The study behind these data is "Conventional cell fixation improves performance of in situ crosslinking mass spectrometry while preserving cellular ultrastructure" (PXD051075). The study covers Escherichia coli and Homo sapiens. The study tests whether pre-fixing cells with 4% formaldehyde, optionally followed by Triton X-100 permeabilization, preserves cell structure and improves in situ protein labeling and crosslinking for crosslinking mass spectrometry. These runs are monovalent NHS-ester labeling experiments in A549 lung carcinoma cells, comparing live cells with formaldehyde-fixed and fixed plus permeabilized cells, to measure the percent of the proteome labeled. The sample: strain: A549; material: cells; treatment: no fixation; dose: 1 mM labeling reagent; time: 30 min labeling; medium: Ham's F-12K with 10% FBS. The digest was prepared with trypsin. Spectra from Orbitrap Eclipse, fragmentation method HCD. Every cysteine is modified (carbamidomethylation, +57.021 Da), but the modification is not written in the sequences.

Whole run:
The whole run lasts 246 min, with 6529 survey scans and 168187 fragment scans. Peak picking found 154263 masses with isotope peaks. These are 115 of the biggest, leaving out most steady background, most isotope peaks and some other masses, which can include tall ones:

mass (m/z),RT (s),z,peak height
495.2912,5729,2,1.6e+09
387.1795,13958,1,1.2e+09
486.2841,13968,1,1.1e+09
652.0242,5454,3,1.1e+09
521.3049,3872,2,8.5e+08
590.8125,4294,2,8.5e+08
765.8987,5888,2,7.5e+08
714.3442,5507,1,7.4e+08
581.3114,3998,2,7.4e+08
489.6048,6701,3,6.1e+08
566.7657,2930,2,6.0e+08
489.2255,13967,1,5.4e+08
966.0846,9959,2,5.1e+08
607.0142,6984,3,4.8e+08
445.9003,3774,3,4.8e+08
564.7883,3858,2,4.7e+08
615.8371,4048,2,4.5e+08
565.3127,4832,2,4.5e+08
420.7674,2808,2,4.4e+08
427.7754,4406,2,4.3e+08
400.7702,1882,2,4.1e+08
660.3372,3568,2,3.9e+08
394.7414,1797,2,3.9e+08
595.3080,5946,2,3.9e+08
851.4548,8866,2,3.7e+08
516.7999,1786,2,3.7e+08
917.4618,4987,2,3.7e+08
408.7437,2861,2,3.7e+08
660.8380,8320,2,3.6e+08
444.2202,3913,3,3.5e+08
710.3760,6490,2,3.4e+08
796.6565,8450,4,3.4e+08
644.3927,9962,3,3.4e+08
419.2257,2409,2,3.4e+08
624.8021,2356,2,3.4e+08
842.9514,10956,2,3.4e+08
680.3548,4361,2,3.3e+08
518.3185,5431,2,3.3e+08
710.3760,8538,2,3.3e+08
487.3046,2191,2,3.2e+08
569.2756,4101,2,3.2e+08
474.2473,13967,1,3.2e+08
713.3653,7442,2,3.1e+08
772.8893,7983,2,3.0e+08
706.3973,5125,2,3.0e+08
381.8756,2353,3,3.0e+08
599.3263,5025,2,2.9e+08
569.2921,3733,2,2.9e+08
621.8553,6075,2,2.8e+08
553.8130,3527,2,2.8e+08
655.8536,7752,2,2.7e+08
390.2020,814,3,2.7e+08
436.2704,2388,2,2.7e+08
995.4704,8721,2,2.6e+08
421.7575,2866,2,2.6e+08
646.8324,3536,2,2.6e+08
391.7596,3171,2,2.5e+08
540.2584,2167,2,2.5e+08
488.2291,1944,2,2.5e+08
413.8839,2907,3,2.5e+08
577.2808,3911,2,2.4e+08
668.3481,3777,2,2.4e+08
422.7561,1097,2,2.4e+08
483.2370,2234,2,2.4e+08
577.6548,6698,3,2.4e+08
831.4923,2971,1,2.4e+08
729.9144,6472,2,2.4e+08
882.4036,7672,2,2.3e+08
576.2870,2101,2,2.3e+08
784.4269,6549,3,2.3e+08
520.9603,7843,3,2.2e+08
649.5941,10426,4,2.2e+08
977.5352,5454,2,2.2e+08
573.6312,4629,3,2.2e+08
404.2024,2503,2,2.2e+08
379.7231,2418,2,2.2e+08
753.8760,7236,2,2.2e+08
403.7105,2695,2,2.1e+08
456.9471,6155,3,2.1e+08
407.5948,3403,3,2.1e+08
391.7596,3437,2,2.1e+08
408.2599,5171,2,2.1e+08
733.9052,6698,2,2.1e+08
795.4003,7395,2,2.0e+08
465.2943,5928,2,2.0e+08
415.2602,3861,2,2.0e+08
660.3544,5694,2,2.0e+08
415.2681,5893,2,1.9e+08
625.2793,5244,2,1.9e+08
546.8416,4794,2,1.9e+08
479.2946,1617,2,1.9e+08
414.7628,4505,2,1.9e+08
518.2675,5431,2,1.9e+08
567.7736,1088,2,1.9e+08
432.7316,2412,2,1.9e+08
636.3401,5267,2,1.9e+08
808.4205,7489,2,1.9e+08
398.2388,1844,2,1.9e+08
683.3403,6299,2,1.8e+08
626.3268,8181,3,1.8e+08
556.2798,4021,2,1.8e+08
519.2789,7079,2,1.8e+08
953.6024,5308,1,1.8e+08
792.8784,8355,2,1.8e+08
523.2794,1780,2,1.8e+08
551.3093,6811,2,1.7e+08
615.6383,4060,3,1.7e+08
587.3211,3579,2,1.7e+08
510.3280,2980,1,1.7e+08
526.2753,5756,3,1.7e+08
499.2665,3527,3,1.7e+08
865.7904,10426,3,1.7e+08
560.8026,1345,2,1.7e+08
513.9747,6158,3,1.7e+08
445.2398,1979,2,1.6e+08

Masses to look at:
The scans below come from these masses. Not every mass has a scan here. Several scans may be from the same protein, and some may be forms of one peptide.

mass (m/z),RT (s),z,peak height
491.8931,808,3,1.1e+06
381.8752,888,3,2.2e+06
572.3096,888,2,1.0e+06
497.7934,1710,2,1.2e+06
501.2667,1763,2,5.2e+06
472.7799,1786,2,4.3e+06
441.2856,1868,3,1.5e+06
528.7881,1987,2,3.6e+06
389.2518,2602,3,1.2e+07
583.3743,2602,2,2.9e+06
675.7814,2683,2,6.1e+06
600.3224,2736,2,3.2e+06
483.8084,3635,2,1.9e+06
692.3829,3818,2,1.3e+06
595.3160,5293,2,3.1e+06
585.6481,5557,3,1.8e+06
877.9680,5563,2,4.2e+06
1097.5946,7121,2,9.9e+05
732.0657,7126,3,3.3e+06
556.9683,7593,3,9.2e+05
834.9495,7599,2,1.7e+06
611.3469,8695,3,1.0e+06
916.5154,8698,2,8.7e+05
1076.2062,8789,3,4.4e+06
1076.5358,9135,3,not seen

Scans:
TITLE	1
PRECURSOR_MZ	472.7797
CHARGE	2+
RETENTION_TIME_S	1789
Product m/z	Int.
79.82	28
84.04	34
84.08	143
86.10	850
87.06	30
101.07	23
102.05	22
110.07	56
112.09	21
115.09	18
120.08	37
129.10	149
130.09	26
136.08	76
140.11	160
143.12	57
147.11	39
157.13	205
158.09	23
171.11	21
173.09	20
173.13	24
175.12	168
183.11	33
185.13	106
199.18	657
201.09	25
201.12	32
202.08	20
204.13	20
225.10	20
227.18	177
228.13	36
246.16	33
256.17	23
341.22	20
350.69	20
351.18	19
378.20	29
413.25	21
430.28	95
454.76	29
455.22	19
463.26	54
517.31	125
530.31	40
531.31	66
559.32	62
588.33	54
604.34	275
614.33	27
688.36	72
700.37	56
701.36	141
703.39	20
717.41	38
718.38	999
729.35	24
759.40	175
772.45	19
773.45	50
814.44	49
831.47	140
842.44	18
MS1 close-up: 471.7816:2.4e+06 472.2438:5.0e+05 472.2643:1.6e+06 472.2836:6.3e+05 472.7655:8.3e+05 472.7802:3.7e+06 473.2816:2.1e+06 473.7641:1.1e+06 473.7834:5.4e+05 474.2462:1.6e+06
Sequences that fit:
- LLNSSK(+56.03)AR, 0.90
Source protein: Plectin (PLEC, Q15149)
Explained peaks:
- 86.10: immonium L/I
- 87.06: immonium N
- 112.09: immonium R-NH3
- 158.09: y1-NH3
- 175.12: y1
- 199.18: a2
- 202.08: internal NS
- 227.18: b2
- 228.13: internal LN
- 246.16: y2
- 256.17: internal K(+56.03)A
- 341.22: b3
- 350.69: y6-H2O++
- 351.18: y6-NH3++
- 413.25: y3-NH3
- 430.28: y3
- 517.31: y4
- 604.34: y5
- 700.37: y6-H2O
- 701.36: y6-NH3
- 718.38: y6
- 814.44: y7-NH3
- 831.47: y7

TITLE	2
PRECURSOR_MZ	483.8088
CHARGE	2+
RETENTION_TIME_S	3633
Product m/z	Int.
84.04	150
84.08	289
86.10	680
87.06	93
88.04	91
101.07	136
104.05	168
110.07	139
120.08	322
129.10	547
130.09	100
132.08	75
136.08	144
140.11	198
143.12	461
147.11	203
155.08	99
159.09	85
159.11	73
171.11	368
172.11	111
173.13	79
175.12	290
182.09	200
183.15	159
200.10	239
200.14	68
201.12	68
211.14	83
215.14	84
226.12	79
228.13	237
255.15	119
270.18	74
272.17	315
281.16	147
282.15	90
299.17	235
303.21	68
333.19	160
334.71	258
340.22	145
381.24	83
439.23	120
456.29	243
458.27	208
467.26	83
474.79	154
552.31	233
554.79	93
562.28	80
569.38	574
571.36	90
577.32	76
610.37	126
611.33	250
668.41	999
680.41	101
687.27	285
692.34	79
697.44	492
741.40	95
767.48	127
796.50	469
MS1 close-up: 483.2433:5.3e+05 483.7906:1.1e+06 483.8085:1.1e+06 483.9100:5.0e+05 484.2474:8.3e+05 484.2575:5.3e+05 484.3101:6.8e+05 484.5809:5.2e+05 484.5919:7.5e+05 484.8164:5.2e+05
Sequences that fit:
- AVVQLK(+56.03)PR, 0.90
Source protein: Plectin (PLEC, Q15149)
Explained peaks:
- 84.04: immonium Q-NH3
- 86.10: immonium L/I
- 101.07: immonium Q
- 143.12: a2
- 171.11: b2
- 175.12: y1
- 255.15: y2-NH3
- 270.18: b3
- 272.17: y2
- 456.29: y3
- 569.38: y4
- 680.41: y5-NH3
- 697.44: y5
- 796.50: y6

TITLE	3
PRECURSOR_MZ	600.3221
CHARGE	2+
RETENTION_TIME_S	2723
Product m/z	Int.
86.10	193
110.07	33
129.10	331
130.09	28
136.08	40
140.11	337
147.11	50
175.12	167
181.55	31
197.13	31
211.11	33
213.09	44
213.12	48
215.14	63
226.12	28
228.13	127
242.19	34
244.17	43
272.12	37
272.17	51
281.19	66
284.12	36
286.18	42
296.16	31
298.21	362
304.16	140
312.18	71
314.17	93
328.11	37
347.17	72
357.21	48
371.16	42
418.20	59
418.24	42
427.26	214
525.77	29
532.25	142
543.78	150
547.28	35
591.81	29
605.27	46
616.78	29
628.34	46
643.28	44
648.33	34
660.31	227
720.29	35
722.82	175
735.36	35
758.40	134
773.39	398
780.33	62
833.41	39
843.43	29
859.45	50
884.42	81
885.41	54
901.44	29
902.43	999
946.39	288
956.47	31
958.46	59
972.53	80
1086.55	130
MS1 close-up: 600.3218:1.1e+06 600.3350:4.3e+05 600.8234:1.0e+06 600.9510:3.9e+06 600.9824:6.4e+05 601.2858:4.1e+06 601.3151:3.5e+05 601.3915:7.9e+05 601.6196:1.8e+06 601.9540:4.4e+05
Sequences that fit:
- IK(+56.03)ELQNAGDR, 0.90
Source protein: Plectin (PLEC, Q15149)
Explained peaks:
- 86.10: immonium L/I
- 175.12: y1
- 281.19: b2-NH3
- 286.18: internal K(+56.03)E-CO
- 296.16: internal K(+56.03)E-H2O
- 298.21: b2
- 314.17: internal K(+56.03)E
- 347.17: y3
- 418.20: y4
- 418.24: b7-H2O++
- 427.26: b3
- 532.25: y5
- 543.78: y9++
- 591.81: prec-NH3++
- 643.28: y6-NH3
- 660.31: y6
- 773.39: y7
- 884.42: y8-H2O
- 885.41: y8-NH3
- 902.43: y8
- 1086.55: y9

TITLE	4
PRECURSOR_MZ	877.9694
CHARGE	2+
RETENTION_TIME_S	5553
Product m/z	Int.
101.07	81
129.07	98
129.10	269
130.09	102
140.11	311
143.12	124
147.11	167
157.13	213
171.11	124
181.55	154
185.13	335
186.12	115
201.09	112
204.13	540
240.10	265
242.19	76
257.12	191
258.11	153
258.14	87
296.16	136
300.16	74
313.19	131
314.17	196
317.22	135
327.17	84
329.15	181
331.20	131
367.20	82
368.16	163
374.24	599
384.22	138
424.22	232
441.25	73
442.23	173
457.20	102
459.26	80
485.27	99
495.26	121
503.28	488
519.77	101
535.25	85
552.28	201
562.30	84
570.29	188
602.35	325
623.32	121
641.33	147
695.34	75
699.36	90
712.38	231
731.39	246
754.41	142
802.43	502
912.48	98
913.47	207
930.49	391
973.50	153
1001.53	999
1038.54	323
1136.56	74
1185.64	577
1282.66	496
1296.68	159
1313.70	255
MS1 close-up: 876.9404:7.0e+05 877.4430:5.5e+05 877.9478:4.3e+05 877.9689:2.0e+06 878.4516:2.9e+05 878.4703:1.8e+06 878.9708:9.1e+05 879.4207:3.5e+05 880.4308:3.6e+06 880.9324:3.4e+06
Sequences that fit:
- IAEQQK(+56.03)AQAEVEGLGK, 0.90
Source protein: Plectin (PLEC, Q15149)
Explained peaks:
- 101.07: immonium Q
- 129.10: y1-H2O
- 130.09: y1-NH3
- 143.12: internal GL-CO
- 147.11: y1
- 157.13: a2
- 171.11: internal GL
- 185.13: b2
- 186.12: y2-H2O
- 201.09: internal AE
- 204.13: y2
- 240.10: internal EQ-H2O
- 257.12: internal QQ
- 258.11: internal EQ
- 296.16: b3-H2O
- 300.16: internal AEV
- 313.19: internal QK(+56.03)
- 314.17: b3
- 317.22: y3
- 329.15: internal AEQ
- 374.24: y4
- 384.22: internal QK(+56.03)A
- 424.22: b4-H2O
- 441.25: internal QQK(+56.03)
- 442.23: b4
- 457.20: internal AEQQ
- 485.27: y5-H2O
- 503.28: y5
- 552.28: b5-H2O
- 570.29: b5
- 602.35: y6
- 712.38: y13-H2O++
- 731.39: y7
- 754.41: b6
- 802.43: y8
- 912.48: y9-H2O
- 913.47: y9-NH3
- 930.49: y9
- 1001.53: y10
- 1136.56: b10-NH3
- 1185.64: y11
- 1296.68: y12-NH3
- 1313.70: y12

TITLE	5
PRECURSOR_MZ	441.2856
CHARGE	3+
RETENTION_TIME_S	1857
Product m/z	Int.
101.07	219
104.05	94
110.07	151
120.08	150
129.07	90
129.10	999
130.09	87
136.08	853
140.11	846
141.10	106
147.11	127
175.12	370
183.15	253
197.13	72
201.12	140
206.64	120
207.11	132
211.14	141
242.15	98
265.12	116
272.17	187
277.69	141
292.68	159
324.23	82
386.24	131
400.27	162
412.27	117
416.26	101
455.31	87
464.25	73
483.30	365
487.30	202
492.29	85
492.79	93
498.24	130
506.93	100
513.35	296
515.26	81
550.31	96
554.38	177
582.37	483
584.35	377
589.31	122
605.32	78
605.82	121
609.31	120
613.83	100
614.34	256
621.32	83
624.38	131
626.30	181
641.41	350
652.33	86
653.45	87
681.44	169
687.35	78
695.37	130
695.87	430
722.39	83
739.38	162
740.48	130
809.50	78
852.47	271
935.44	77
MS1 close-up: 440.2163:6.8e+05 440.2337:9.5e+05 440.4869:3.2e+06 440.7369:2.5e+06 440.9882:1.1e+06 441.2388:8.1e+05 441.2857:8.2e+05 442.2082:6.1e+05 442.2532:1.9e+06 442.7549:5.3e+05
Sequences that fit:
- RAK(+56.03)AVVQLKPR, 0.90
Source protein: Plectin (PLEC, Q15149)
Explained peaks:
- 101.07: immonium Q
- 175.12: y1
- 206.64: b3++
- 272.17: y2
- 400.27: y3
- 412.27: b3
- 455.31: a4
- 483.30: b4
- 513.35: y4
- 554.38: a5
- 582.37: b5
- 624.38: y5-NH3
- 641.41: y5
- 653.45: a6
- 681.44: b6
- 740.48: y6
- 809.50: b7

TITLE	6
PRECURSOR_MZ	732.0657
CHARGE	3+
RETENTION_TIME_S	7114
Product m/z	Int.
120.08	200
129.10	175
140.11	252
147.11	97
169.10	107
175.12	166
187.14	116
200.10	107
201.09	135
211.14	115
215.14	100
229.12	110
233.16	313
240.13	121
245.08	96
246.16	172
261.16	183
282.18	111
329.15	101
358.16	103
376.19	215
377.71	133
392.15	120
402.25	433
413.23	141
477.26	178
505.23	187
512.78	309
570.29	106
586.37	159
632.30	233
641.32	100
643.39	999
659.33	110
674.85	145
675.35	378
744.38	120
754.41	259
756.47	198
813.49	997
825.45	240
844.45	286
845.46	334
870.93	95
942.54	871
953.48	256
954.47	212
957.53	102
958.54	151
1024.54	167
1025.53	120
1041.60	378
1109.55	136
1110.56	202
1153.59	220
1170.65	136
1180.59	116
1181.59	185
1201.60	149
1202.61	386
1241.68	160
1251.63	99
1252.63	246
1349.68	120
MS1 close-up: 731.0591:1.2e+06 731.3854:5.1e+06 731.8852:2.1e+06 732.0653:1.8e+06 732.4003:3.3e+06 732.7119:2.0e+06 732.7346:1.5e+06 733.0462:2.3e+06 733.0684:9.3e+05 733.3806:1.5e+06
Compared with scan 4, the neutral mass is about 439.25 Da heavier. Recurring here: scan 4's b5 and b6. Shifted by that mass: scan 4's y1 to 586.37 (y5 here), y2 to 643.39 (y6 here), y3 to 756.47 (y7 here), y4 to 813.49 (y8 here), y5 to 942.54 (y9 here).
Sequences that fit:
- IAEQQK(+56.03)AQAEVEGLGK(+56.03)GVAR, 0.90
Source protein: Plectin (PLEC, Q15149)
Explained peaks:
- 175.12: y1
- 200.10: internal AQ
- 201.09: internal AE
- 229.12: internal EV
- 246.16: y2
- 329.15: internal AEQ
- 358.16: internal EVE
- 377.71: b6++
- 402.25: y4
- 413.23: b7++
- 477.26: b8++
- 512.78: b9++
- 570.29: b5
- 586.37: y5
- 643.39: y6
- 754.41: b6
- 756.47: y7
- 813.49: y8
- 825.45: b7
- 942.54: y9
- 1024.54: b9
- 1041.60: y10
- 1153.59: b10
- 1170.65: y11
- 1241.68: y12

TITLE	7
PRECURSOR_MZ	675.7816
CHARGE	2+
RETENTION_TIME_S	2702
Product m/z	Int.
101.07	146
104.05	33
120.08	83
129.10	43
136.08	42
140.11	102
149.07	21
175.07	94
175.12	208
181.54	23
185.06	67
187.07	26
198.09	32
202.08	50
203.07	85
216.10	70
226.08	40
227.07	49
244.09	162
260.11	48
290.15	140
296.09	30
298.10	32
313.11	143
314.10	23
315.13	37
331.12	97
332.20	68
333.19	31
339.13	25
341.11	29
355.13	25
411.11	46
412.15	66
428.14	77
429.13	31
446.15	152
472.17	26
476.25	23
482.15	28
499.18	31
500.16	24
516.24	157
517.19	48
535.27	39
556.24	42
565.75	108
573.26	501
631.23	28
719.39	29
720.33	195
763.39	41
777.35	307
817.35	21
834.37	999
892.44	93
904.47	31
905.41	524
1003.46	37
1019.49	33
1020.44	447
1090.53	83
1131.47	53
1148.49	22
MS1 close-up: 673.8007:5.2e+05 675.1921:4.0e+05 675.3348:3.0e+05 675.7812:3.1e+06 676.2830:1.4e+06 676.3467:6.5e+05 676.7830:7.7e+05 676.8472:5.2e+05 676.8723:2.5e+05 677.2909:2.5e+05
Sequences that fit:
- DSQDAGGFGPEDR, 0.99
Source protein: Plectin (PLEC, Q15149)
Explained peaks:
- 101.07: immonium Q
- 120.08: immonium F
- 175.07: a2
- 175.12: y1
- 185.06: b2-H2O
- 187.07: internal DA
- 198.09: internal SQ-H2O
- 203.07: b2
- 216.10: internal SQ
- 244.09: internal QD
- 290.15: y2
- 313.11: b3-H2O
- 314.10: b3-NH3
- 315.13: internal QDA
- 331.12: b3
- 428.14: b4-H2O
- 429.13: b4-NH3
- 446.15: b4
- 499.18: b5-H2O
- 500.16: b5-NH3
- 516.24: y4
- 517.19: b5
- 556.24: y5-NH3
- 565.75: y11-H2O++
- 573.26: y5
- 631.23: b7
- 720.33: y6
- 777.35: y7
- 817.35: y8-NH3
- 834.37: y8
- 905.41: y9
- 1020.44: y10
- 1131.47: y11-NH3
- 1148.49: y11

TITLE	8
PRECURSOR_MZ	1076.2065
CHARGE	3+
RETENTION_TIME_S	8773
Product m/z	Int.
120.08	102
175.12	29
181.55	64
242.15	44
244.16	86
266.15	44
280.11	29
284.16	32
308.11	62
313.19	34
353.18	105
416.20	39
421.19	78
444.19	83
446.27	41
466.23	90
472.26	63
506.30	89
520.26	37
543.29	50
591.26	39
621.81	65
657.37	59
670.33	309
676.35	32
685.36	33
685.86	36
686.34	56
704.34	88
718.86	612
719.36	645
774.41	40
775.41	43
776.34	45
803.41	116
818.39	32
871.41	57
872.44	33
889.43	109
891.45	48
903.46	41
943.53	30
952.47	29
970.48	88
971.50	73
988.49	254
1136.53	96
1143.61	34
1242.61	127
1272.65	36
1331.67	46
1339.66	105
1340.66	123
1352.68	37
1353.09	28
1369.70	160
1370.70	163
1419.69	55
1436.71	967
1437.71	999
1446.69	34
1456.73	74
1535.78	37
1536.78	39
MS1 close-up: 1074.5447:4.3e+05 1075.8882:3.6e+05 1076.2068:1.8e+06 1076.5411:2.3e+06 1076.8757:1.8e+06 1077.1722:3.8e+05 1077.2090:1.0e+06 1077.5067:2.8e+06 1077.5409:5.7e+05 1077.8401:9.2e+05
Sequences that fit:
- VLSSSGSEAAVPSVCFLVPPPNQEAQEAVTR, 0.90
Source protein: Plectin (PLEC, Q15149)
Explained peaks:
- 120.08: immonium F
- 175.12: y1
- 242.15: internal AAV
- 266.15: internal VPS-H2O
- 280.11: internal CF-CO
- 284.16: internal VPS
- 308.11: internal CF
- 421.19: internal CFL
- 444.19: internal PSVC
- 446.27: y4
- 520.26: internal VCFL
- 591.26: internal PSVCF
- 621.81: y11++
- 670.33: y12++
- 685.36: y6-H2O
- 704.34: internal PSVCFL
- 718.86: y13++
- 719.36: y13++ 13C
- 774.41: y7
- 818.39: b9
- 871.41: b10-H2O
- 889.43: b10
- 903.46: y8
- 970.48: b11-H2O
- 988.49: b11
- 1242.61: y11
- 1339.66: y12
- 1340.66: y12 13C
- 1419.69: y13-NH3
- 1436.71: y13
- 1437.71: y13 13C
- 1535.78: y14
- 1536.78: y14 13C
Further peaks fit a co-eluting peptide: KYTLPPGVDPTQVSSSLSPEGTLTVEAPMPK (3+, m/z 1076.22): y2 244.16, y4 472.26, b4 506.30, y5 543.29, y11 1143.61, y12 1272.65, y13 1369.70, y14 1456.73

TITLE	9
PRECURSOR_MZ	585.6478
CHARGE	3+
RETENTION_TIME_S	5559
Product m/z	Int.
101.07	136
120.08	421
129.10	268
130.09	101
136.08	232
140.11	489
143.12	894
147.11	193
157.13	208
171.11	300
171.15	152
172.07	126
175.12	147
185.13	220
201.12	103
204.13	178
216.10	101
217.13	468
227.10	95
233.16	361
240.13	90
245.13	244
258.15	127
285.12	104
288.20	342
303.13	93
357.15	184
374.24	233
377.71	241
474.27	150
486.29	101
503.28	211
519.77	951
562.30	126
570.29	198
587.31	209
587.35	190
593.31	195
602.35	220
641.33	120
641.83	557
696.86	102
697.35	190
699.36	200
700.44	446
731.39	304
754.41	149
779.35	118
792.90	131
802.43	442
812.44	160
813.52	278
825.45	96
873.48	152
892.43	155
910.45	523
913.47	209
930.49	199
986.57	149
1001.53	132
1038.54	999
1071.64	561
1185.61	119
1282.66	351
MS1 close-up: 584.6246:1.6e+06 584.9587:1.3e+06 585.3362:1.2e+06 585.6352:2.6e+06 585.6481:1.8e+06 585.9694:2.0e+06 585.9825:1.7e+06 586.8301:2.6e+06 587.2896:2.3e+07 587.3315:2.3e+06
The same neutral mass as scan 4, in a different charge state and at about the same time. Shared peaks include scan 4's y2, y4, y5, y6, y7, y8, y9 and y10.
Sequences that fit:
- IAEQQK(+56.03)AQAEVEGLGK, 0.90
Source protein: Plectin (PLEC, Q15149)
Explained peaks:
- 101.07: immonium Q
- 129.10: y1-H2O
- 130.09: y1-NH3
- 147.11: y1
- 157.13: a2
- 185.13: b2
- 204.13: y2
- 374.24: y4
- 377.71: b6++
- 503.28: y5
- 570.29: b5
- 602.35: y6
- 731.39: y7
- 754.41: b6
- 802.43: y8
- 825.45: b7
- 913.47: y9-NH3
- 930.49: y9
- 1001.53: y10

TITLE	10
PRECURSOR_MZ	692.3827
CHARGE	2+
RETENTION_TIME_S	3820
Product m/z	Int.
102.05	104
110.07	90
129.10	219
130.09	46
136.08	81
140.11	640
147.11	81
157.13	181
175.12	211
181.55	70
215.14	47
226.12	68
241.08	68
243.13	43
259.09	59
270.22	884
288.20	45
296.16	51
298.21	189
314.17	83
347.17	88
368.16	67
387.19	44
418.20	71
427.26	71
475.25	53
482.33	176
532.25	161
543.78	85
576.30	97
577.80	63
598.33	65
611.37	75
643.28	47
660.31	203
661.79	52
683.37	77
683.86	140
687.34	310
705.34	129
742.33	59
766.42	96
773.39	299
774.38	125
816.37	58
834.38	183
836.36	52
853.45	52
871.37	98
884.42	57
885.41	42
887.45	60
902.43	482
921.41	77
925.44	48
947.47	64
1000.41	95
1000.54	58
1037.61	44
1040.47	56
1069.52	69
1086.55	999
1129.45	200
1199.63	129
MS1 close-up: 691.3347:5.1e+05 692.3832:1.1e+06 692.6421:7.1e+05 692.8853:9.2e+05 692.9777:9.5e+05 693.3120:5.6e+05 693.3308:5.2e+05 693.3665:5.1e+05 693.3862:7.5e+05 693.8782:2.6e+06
Against scan 3, this peptide measures about 184.12 Da heavier. Shared peaks include scan 3's y3, y4, y5, y6, y7, y8, y9 and y9++. Shifted by that mass: that scan's b2 to 482.33 (b3 here), b3 to 611.37 (b4 here).
Sequences that fit:
- K(+56.03)IK(+56.03)ELQNAGDR, 0.85
Source protein: Plectin (PLEC, Q15149)
Explained peaks:
- 102.05: immonium E
- 157.13: a1
- 175.12: y1
- 215.14: internal EL-CO
- 243.13: internal EL
- 270.22: a2
- 296.16: internal K(+56.03)E-H2O
- 298.21: b2
- 314.17: internal K(+56.03)E
- 347.17: y3
- 418.20: y4
- 427.26: internal IK(+56.03)E
- 482.33: b3
- 532.25: y5
- 543.78: y9++
- 611.37: b4
- 643.28: y6-NH3
- 660.31: y6
- 683.37: prec-H2O++
- 773.39: y7
- 884.42: y8-H2O
- 885.41: y8-NH3
- 902.43: y8
- 1037.61: b8
- 1069.52: y9-NH3
- 1086.55: y9
- 1199.63: y10

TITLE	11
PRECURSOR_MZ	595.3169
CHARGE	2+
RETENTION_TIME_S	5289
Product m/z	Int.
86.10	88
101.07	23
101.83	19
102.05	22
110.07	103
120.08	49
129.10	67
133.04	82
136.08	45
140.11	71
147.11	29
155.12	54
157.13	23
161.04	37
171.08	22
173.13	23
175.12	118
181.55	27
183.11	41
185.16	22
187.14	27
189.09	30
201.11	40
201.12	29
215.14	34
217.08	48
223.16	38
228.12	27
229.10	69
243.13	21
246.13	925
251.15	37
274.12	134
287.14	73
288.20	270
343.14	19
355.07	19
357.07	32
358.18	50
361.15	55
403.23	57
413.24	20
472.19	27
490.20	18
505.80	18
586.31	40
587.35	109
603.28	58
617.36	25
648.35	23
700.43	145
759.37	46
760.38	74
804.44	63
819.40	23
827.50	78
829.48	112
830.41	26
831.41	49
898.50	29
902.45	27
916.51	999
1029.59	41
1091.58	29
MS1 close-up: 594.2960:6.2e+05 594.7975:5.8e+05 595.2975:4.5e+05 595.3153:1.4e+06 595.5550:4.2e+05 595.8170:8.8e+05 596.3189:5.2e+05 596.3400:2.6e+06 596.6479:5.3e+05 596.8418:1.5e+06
Sequences that fit:
- CISELK(+56.03)DIR, 0.90
Source protein: Plectin (PLEC, Q15149)
Explained peaks:
- 86.10: immonium L/I
- 102.05: immonium E
- 133.04: a1
- 173.13: internal IS-CO
- 175.12: y1
- 183.11: internal IS-H2O
- 189.09: internal SE-CO
- 201.12: internal IS
- 215.14: internal EL-CO
- 217.08: internal SE
- 243.13: internal EL
- 246.13: a2
- 274.12: b2
- 288.20: y2
- 343.14: b3-H2O
- 361.15: b3
- 403.23: y3
- 413.24: internal LK(+56.03)D
- 472.19: b4-H2O
- 490.20: b4
- 586.31: prec-H2O++
- 587.35: y4
- 603.28: b5
- 700.43: y5
- 829.48: y6
- 898.50: y7-H2O
- 916.51: y7
- 1029.59: y8

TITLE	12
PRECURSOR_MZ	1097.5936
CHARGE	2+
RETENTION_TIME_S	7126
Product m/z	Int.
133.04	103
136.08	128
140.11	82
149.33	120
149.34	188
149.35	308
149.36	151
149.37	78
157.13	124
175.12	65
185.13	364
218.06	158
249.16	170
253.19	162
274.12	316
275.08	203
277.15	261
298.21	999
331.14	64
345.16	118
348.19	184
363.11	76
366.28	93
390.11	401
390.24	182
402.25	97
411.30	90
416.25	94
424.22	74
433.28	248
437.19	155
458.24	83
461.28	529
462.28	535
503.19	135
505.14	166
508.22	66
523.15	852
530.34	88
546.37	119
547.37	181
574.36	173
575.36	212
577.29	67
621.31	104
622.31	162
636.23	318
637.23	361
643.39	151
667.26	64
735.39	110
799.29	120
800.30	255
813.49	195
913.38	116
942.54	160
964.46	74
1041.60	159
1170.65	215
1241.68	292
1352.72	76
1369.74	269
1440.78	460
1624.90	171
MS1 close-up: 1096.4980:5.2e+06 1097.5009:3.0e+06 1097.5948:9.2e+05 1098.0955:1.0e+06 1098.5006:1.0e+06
Same neutral mass as scan 6, in a different charge state and at about the same time. The peaks in common include that scan's y1, y4, y6, y8, y9, y10, y11 and y12.
Sequences that fit:
- IAEQQK(+56.03)AQAEVEGLGK(+56.03)GVAR, 0.90
Source protein: Plectin (PLEC, Q15149)
Explained peaks:
- 157.13: a2
- 175.12: y1
- 185.13: b2
- 402.25: y4
- 424.22: b4-H2O
- 643.39: y6
- 813.49: y8
- 942.54: y9
- 1041.60: y10
- 1170.65: y11
- 1241.68: y12
- 1352.72: y13-NH3
- 1369.74: y13
- 1440.78: y14
- 1624.90: y15

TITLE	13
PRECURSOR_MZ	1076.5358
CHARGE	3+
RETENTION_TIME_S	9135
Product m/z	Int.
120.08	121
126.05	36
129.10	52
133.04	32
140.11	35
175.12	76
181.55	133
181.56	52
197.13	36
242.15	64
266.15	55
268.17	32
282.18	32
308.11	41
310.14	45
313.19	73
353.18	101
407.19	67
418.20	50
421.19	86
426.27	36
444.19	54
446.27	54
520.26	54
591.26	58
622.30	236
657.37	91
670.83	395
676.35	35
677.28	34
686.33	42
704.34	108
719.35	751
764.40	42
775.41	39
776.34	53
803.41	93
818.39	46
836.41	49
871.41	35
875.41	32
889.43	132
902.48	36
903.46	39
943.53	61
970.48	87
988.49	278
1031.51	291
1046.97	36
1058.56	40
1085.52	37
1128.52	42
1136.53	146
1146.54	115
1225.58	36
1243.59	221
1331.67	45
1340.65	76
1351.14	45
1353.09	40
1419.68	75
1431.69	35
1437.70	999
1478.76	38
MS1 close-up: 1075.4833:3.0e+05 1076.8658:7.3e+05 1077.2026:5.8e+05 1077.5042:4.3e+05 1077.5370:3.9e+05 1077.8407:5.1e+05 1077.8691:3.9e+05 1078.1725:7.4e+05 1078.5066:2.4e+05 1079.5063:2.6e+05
Relative to scan 8, the neutral mass is about 0.99 Da heavier. The peaks in common include that scan's b9, b10, b11, y1, y4 and y8. Shifted by that mass, divided by the ion's charge: scan 8's y11 to 1243.59, y11++ to 622.30, y12 to 1340.65, y12++ to 670.83, y13 to 1437.70.
Sequences that fit:
- VLSSSGSEAAVPSVCFLVPPPN(+0.98)QEAQEAVTR, 0.90
Source protein: Plectin (PLEC, Q15149)
Explained peaks:
- 120.08: immonium F
- 133.04: immonium C(cam)
- 175.12: y1
- 197.13: internal VP
- 242.15: internal AAV
- 268.17: internal AVP
- 282.18: b3-H2O
- 308.11: internal CF
- 310.14: internal PPN(+0.98)
- 407.19: internal PPPN(+0.98)
- 421.19: internal CFL
- 444.19: internal PSVC
- 446.27: y4
- 520.26: internal VCFL
- 591.26: internal PSVCF
- 622.30: y11++
- 670.83: y12++
- 704.34: internal PSVCFL
- 719.35: y13++
- 818.39: b9
- 871.41: b10-H2O
- 889.43: b10
- 903.46: y8
- 970.48: b11-H2O
- 988.49: b11
- 1031.51: y9
- 1128.52: y10-H2O
- 1146.54: y10
- 1225.58: y11-H2O
- 1243.59: y11
- 1340.65: y12
- 1419.68: y13-H2O
- 1437.70: y13

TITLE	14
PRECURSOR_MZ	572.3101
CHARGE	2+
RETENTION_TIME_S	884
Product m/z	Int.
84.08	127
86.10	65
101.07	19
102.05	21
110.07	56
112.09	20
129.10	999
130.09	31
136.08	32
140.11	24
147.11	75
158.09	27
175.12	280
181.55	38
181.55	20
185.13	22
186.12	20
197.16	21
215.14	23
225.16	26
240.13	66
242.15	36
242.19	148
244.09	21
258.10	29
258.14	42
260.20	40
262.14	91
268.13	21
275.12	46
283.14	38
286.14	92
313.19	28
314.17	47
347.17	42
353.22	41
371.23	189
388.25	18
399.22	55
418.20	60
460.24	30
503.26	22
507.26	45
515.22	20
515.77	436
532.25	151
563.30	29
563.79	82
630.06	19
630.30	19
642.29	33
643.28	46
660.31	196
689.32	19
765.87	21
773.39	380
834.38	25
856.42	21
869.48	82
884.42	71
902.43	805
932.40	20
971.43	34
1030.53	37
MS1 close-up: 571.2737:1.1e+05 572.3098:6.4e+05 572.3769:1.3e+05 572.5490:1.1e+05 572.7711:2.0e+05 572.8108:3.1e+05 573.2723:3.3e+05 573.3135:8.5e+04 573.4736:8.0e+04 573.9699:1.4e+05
Relative to scan 3, the neutral mass is about 56.02 Da lighter. The peaks in common include that scan's y1, y3, y4, y5, y6, y7 and y8. Moved by the same mass, divided by the ion's charge: scan 3's b2 to 242.19, b3 to 371.23, y9 to 1030.53, y9++ to 515.77.
Sequences that fit:
- IKELQNAGDR, 0.99
Source protein: Plectin (PLEC, Q15149)
Explained peaks:
- 84.08: immonium K-NH3
- 86.10: immonium L/I
- 101.07: immonium Q
- 102.05: immonium E
- 112.09: immonium R-NH3
- 158.09: y1-NH3
- 175.12: y1
- 225.16: b2-NH3
- 240.13: internal KE-H2O
- 242.15: internal LQ
- 242.19: b2
- 244.09: internal AGD
- 258.14: internal KE
- 347.17: y3
- 353.22: b3-H2O
- 371.23: b3
- 418.20: y4
- 507.26: y9-NH3++
- 515.22: y5-NH3
- 515.77: y9++
- 532.25: y5
- 563.79: prec-NH3++
- 642.29: y6-H2O
- 643.28: y6-NH3
- 660.31: y6
- 773.39: y7
- 884.42: y8-H2O
- 902.43: y8
- 1030.53: y9

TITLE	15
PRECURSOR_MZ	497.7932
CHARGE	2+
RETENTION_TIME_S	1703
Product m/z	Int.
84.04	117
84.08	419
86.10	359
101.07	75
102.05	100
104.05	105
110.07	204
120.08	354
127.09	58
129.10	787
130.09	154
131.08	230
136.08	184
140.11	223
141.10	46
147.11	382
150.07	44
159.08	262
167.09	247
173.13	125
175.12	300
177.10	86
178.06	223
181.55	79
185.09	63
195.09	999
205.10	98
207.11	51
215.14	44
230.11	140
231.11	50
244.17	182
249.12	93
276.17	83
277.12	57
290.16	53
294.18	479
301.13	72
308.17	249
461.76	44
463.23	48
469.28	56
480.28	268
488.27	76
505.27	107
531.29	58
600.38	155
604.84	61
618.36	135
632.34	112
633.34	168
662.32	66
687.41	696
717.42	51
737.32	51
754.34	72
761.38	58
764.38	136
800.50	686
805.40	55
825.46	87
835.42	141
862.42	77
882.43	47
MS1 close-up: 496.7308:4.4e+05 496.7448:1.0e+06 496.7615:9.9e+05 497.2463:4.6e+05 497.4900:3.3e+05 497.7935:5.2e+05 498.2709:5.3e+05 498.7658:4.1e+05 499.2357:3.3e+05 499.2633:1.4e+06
Sequences that fit:
- GHLSGLAK(+56.03)R, 0.90
Source protein: Plectin (PLEC, Q15149)
Explained peaks:
- 86.10: immonium L/I
- 110.07: immonium H
- 167.09: a2
- 175.12: y1
- 195.09: b2
- 290.16: b3-H2O
- 308.17: b3
- 469.28: y8++
- 600.38: y5
- 687.41: y6
- 800.50: y7

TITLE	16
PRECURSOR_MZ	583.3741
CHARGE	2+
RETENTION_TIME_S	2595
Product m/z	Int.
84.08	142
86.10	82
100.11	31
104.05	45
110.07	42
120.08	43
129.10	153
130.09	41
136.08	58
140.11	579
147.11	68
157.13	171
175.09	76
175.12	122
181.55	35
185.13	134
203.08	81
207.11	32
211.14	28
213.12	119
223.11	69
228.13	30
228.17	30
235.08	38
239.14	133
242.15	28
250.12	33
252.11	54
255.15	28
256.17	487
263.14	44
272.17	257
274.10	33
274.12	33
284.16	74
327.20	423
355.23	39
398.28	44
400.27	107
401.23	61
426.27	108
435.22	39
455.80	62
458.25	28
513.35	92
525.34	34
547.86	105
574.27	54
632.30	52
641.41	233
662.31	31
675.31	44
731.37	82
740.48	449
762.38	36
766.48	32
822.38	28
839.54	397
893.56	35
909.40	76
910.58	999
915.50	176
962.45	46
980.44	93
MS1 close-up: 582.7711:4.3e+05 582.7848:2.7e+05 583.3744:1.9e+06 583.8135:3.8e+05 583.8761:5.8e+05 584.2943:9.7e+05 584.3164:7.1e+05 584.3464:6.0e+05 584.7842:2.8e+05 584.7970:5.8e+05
Against scan 5, the neutral mass is about 156.10 Da lighter. Shared peaks include scan 5's y1, y2, y3, y4, y5 and y6. Moved by the same mass: scan 5's b3 to 256.17 (b2 here), b4 to 327.20 (b3 here), b5 to 426.27 (b4 here), b6 to 525.34 (b5 here).
Sequences that fit:
- AK(+56.03)AVVQLKPR, 0.90
Source protein: Plectin (PLEC, Q15149)
Explained peaks:
- 84.08: immonium K-NH3
- 86.10: immonium L/I
- 175.12: y1
- 228.13: internal VQ
- 228.17: a2
- 239.14: b2-NH3
- 242.15: internal QL
- 255.15: y2-NH3
- 256.17: b2
- 272.17: y2
- 327.20: b3
- 355.23: internal K(+56.03)AV
- 398.28: a4
- 400.27: y3
- 426.27: b4
- 455.80: y8++
- 513.35: y4
- 525.34: b5
- 547.86: y9++
- 641.41: y5
- 740.48: y6
- 766.48: b7
- 839.54: y7
- 893.56: y8-NH3
- 910.58: y8

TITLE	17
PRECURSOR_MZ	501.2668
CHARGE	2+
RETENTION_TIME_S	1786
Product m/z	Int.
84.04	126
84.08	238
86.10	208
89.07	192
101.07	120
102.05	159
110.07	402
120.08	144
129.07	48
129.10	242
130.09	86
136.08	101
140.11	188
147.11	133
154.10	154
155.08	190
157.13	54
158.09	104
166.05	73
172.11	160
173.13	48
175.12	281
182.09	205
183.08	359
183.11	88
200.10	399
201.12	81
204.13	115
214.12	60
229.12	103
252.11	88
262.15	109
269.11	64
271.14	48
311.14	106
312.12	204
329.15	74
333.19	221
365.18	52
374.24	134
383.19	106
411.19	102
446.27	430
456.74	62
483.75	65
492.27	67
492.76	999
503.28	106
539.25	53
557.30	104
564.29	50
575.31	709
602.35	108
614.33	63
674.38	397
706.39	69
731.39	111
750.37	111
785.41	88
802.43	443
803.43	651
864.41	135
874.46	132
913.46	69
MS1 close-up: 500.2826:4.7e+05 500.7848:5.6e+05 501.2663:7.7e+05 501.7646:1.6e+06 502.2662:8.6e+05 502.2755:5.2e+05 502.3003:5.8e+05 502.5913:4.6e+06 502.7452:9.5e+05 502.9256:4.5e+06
Compared with scan 9, the neutral mass is about 753.40 Da lighter. Shared peaks include that scan's y1, y2, y4, y5, y6, y7 and y8.
Sequences that fit:
- AQAEVEGLGK, 0.99
Source protein: Plectin (PLEC, Q15149)
Explained peaks:
- 84.04: immonium E-H2O
- 84.08: immonium K-NH3
- 86.10: immonium L/I
- 101.07: immonium Q
- 102.05: immonium E
- 129.10: y1-H2O
- 130.09: y1-NH3
- 147.11: y1
- 172.11: a2
- 182.09: b2-H2O
- 183.08: b2-NH3
- 200.10: b2
- 204.13: y2
- 271.14: b3
- 311.14: internal QAE-H2O
- 329.15: internal QAE
- 374.24: y4
- 456.74: y9-H2O++
- 503.28: y5
- 602.35: y6
- 731.39: y7
- 802.43: y8
- 913.46: y9-NH3

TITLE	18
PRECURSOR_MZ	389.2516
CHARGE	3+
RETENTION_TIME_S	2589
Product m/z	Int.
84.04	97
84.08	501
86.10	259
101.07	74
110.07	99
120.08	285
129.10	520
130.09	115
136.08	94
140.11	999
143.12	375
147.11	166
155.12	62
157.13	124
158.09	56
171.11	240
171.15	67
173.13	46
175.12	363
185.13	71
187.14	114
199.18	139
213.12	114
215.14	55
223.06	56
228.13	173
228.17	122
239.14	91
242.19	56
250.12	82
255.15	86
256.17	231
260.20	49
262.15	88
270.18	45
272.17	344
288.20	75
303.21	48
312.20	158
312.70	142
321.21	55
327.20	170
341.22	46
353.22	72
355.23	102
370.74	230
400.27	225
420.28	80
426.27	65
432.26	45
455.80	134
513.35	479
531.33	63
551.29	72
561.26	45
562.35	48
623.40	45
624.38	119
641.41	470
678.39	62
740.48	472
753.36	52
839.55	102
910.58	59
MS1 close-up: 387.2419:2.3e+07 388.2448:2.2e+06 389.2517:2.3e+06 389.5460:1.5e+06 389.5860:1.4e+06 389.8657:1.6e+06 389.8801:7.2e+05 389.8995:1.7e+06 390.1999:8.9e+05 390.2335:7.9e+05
The same neutral mass as scan 16, at another charge and at about the same time. The peaks in common include scan 16's y2, y3, y4, y5, y6, y7, y8 and y8++.
Sequences that fit:
- AK(+56.03)AVVQLKPR, 0.90
Source protein: Plectin (PLEC, Q15149)
Explained peaks:
- 84.04: immonium Q-NH3
- 84.08: immonium K-NH3
- 86.10: immonium L/I
- 101.07: immonium Q
- 143.12: internal AV-CO
- 158.09: y1-NH3
- 171.11: internal AV
- 175.12: y1
- 228.13: internal VQ
- 228.17: a2
- 239.14: b2-NH3
- 242.19: internal LK
- 255.15: y2-NH3
- 256.17: b2
- 270.18: internal AVV
- 272.17: y2
- 312.70: y5-NH3++
- 321.21: y5++
- 327.20: b3
- 341.22: internal VQL
- 355.23: internal K(+56.03)AV
- 370.74: y6++
- 400.27: y3
- 420.28: y7++
- 426.27: b4
- 455.80: y8++
- 513.35: y4
- 624.38: y5-NH3
- 641.41: y5
- 740.48: y6
- 839.55: y7
- 910.58: y8

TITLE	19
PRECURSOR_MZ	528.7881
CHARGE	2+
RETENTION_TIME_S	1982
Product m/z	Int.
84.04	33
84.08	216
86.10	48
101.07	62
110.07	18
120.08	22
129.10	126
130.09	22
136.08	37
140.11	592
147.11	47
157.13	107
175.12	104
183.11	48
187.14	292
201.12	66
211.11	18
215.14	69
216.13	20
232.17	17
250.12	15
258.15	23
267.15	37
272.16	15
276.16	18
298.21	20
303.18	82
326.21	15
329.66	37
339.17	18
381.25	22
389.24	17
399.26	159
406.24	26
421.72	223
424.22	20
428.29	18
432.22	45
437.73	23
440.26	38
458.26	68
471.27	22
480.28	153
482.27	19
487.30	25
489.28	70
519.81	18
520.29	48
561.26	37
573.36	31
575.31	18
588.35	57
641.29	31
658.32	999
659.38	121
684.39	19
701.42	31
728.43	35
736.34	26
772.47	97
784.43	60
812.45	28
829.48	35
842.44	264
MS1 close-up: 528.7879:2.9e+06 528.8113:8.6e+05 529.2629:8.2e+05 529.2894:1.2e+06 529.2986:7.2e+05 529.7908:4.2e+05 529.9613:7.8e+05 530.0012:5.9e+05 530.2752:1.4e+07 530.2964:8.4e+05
Sequences that fit:
- TLK(+56.03)PEEQR, 0.90
Source protein: Plectin (PLEC, Q15149)
Explained peaks:
- 84.04: immonium E-H2O
- 86.10: immonium L/I
- 101.07: immonium Q
- 175.12: y1
- 187.14: a2
- 215.14: b2
- 298.21: internal LK(+56.03)
- 303.18: y2
- 329.66: y5++
- 381.25: b3-H2O
- 399.26: b3
- 421.72: y6++
- 432.22: y3
- 561.26: y4
- 641.29: y5-NH3
- 658.32: y5
- 842.44: y6

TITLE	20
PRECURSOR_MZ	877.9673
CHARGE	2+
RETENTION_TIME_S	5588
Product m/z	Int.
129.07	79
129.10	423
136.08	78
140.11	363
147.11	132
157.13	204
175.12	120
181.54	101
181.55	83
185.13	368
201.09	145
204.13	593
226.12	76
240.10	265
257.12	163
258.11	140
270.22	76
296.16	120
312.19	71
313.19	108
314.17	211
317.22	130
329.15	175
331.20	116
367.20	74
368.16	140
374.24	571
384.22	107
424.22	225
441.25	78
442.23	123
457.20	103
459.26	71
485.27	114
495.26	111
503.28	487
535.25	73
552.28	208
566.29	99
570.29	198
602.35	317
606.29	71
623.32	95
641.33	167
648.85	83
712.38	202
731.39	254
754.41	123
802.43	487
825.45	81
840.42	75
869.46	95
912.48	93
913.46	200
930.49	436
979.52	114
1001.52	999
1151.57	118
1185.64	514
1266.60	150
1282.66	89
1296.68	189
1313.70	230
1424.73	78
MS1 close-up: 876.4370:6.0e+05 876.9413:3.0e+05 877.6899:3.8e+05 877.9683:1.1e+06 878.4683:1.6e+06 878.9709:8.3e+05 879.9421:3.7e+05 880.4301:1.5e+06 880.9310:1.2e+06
Same neutral mass as scan 9, at another charge and at about the same time. The peaks in common include scan 9's y2, y4, y5, y6, y7, y8, y9 and y10.
Sequences that fit:
- IAEQQK(+56.03)AQAEVEGLGK, 0.90
Source protein: Plectin (PLEC, Q15149)
Explained peaks:
- 129.10: y1-H2O
- 147.11: y1
- 157.13: a2
- 185.13: b2
- 201.09: internal AE
- 204.13: y2
- 240.10: internal EQ-H2O
- 257.12: internal QQ
- 258.11: internal EQ
- 296.16: b3-H2O
- 313.19: internal QK(+56.03)
- 314.17: b3
- 317.22: y3
- 329.15: internal AEQ
- 374.24: y4
- 384.22: internal QK(+56.03)A
- 424.22: b4-H2O
- 441.25: internal QQK(+56.03)
- 442.23: b4
- 457.20: internal AEQQ
- 485.27: y5-H2O
- 503.28: y5
- 552.28: b5-H2O
- 570.29: b5
- 602.35: y6
- 712.38: y13-H2O++
- 731.39: y7
- 754.41: b6
- 802.43: y8
- 825.45: b7
- 869.46: prec-NH3++
- 912.48: y9-H2O
- 913.46: y9-NH3
- 930.49: y9
- 1001.52: y10
- 1185.64: y11
- 1296.68: y12-NH3
- 1313.70: y12
- 1424.73: y13-NH3

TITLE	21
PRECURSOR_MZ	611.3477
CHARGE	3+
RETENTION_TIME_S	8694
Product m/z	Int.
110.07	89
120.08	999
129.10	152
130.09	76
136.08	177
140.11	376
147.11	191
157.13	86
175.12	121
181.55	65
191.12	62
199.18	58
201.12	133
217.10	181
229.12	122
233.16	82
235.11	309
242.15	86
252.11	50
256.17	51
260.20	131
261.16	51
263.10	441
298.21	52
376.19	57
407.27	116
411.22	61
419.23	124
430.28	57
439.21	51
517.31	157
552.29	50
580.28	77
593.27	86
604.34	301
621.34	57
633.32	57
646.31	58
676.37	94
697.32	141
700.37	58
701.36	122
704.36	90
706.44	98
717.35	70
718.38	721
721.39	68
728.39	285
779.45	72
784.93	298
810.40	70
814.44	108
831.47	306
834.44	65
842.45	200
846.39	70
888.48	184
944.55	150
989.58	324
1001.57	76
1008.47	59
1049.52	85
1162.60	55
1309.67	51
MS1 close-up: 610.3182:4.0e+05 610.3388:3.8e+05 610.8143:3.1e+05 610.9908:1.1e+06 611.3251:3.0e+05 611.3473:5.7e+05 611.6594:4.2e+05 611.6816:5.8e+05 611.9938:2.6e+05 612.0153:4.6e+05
Compared with scan 1, this peptide measures about 887.48 Da heavier. The peaks in common include scan 1's y1, y3, y4, y5, y6 and y7.
Sequences that fit:
- LDLQYAK(+56.03)LLNSSK(+56.03)AR, 0.90
Source protein: Plectin (PLEC, Q15149)
Explained peaks:
- 136.08: immonium Y
- 175.12: y1
- 201.12: a2
- 229.12: b2
- 419.23: internal YAK(+56.03)
- 430.28: y3
- 517.31: y4
- 604.34: y5
- 633.32: b5
- 676.37: a6
- 700.37: y6-H2O
- 701.36: y6-NH3
- 704.36: b6
- 718.38: y6
- 784.93: b13-H2O++
- 814.44: y7-NH3
- 831.47: y7
- 888.48: b7
- 944.55: y8
- 1001.57: b8

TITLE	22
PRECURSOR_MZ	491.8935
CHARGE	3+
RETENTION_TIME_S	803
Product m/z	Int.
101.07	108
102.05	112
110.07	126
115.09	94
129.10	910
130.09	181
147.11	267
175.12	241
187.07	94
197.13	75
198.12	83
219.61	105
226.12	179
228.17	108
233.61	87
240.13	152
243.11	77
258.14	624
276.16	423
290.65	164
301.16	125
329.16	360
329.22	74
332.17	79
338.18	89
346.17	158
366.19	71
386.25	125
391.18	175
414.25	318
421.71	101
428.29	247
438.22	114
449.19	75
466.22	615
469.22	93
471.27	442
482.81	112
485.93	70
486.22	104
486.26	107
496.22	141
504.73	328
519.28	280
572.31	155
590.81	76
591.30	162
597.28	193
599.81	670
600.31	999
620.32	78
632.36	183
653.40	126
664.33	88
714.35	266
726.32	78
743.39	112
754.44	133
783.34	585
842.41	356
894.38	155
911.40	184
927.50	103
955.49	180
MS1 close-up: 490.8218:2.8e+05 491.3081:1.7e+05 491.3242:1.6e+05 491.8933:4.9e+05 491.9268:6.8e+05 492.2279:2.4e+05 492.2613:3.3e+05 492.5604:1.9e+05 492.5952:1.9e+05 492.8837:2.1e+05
Sequences that fit:
- DGRHPQGEQMYR, 0.99
Source protein: Plectin (PLEC, Q15149)
Explained peaks:
- 101.07: immonium Q
- 102.05: immonium E
- 110.07: immonium H
- 175.12: y1
- 233.61: b4++
- 301.16: a3
- 329.16: b3
- 338.18: y2
- 346.17: b6++
- 438.22: a4
- 449.19: b4-NH3
- 466.22: b4
- 469.22: y3
- 486.22: prec-NH3+++
- 496.22: y8-NH3++
- 504.73: y8++
- 519.28: internal RHPQ
- 597.28: y4
- 726.32: y5
- 783.34: y6
- 894.38: y7-NH3
- 911.40: y7

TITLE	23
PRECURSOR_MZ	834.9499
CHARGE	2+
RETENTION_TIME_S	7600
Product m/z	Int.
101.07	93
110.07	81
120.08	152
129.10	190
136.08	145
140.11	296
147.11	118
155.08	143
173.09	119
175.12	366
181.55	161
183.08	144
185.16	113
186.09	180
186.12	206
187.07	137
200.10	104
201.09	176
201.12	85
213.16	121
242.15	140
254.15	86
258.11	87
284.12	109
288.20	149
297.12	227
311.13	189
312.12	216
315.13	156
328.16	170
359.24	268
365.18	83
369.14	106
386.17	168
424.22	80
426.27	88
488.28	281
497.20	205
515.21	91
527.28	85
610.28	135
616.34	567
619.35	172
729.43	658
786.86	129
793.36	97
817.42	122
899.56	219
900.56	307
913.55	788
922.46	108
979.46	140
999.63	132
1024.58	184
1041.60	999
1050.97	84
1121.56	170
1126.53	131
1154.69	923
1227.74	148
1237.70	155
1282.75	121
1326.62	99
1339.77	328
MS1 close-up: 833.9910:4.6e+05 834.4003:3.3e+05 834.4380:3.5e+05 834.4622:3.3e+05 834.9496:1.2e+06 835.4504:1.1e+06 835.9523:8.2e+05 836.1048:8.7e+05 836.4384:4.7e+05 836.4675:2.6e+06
Sequences that fit:
- EAEGQLQK(+56.03)LQEALR, 0.90
Source protein: Plectin (PLEC, Q15149)
Explained peaks:
- 101.07: immonium Q
- 173.09: a2
- 175.12: y1
- 183.08: b2-H2O
- 186.09: internal GQ
- 187.07: internal EG
- 201.09: b2
- 242.15: internal QL
- 258.11: internal QE
- 288.20: y2
- 297.12: internal EGQ-H2O
- 312.12: b3-H2O
- 315.13: internal EGQ
- 359.24: y3
- 369.14: b4-H2O
- 386.17: internal AEGQ
- 426.27: internal LQK(+56.03)
- 488.28: y4
- 497.20: b5-H2O
- 515.21: b5
- 527.28: b9++
- 610.28: b6-H2O
- 616.34: y5
- 729.43: y6
- 913.55: y7
- 922.46: b8-H2O
- 1024.58: y8-NH3
- 1041.60: y8
- 1154.69: y9
- 1282.75: y10
- 1339.77: y11

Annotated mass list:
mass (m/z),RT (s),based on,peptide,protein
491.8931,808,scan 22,DGRHPQGEQMYR,PLEC
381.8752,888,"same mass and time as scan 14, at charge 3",IKELQNAGDR,PLEC
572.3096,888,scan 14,IKELQNAGDR,PLEC
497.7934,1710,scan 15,GHLSGLAK(+56.03)R,PLEC
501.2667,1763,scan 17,AQAEVEGLGK,PLEC
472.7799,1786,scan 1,LLNSSK(+56.03)AR,PLEC
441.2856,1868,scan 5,RAK(+56.03)AVVQLKPR,PLEC
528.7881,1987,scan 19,TLK(+56.03)PEEQR,PLEC
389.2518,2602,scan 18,AK(+56.03)AVVQLKPR,PLEC
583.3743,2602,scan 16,AK(+56.03)AVVQLKPR,PLEC
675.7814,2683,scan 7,DSQDAGGFGPEDR,PLEC
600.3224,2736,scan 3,IK(+56.03)ELQNAGDR,PLEC
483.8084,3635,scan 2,AVVQLK(+56.03)PR,PLEC
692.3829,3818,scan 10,K(+56.03)IK(+56.03)ELQNAGDR,PLEC
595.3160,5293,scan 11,CISELK(+56.03)DIR,PLEC
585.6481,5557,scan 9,IAEQQK(+56.03)AQAEVEGLGK,PLEC
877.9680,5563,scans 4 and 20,IAEQQK(+56.03)AQAEVEGLGK,PLEC
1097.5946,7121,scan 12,IAEQQK(+56.03)AQAEVEGLGK(+56.03)GVAR,PLEC
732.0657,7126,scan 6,IAEQQK(+56.03)AQAEVEGLGK(+56.03)GVAR,PLEC
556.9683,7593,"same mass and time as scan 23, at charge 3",EAEGQLQK(+56.03)LQEALR,PLEC
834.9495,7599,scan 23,EAEGQLQK(+56.03)LQEALR,PLEC
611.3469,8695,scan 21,LDLQYAK(+56.03)LLNSSK(+56.03)AR,PLEC
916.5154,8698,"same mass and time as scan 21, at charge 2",LDLQYAK(+56.03)LLNSSK(+56.03)AR,PLEC
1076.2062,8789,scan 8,VLSSSGSEAAVPSVCFLVPPPNQEAQEAVTR,PLEC
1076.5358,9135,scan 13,VLSSSGSEAAVPSVCFLVPPPN(+0.98)QEAQEAVTR,PLEC

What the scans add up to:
- Scans 1, 2, 3, 4, 5, 6, 7, 8, 9, 10, 11, 12, 13, 14, 15, 16, 17, 18, 19, 20, 21, 22 and 23: 17 peptides of Plectin (PLEC, Q15149). These scans cover residues 598-609, 734-748, 808-818, 870-883, 916-934, 978-1008, 1053-1060, 1076-1088, 1122-1130 and 1160-1179 of its 4684 residues.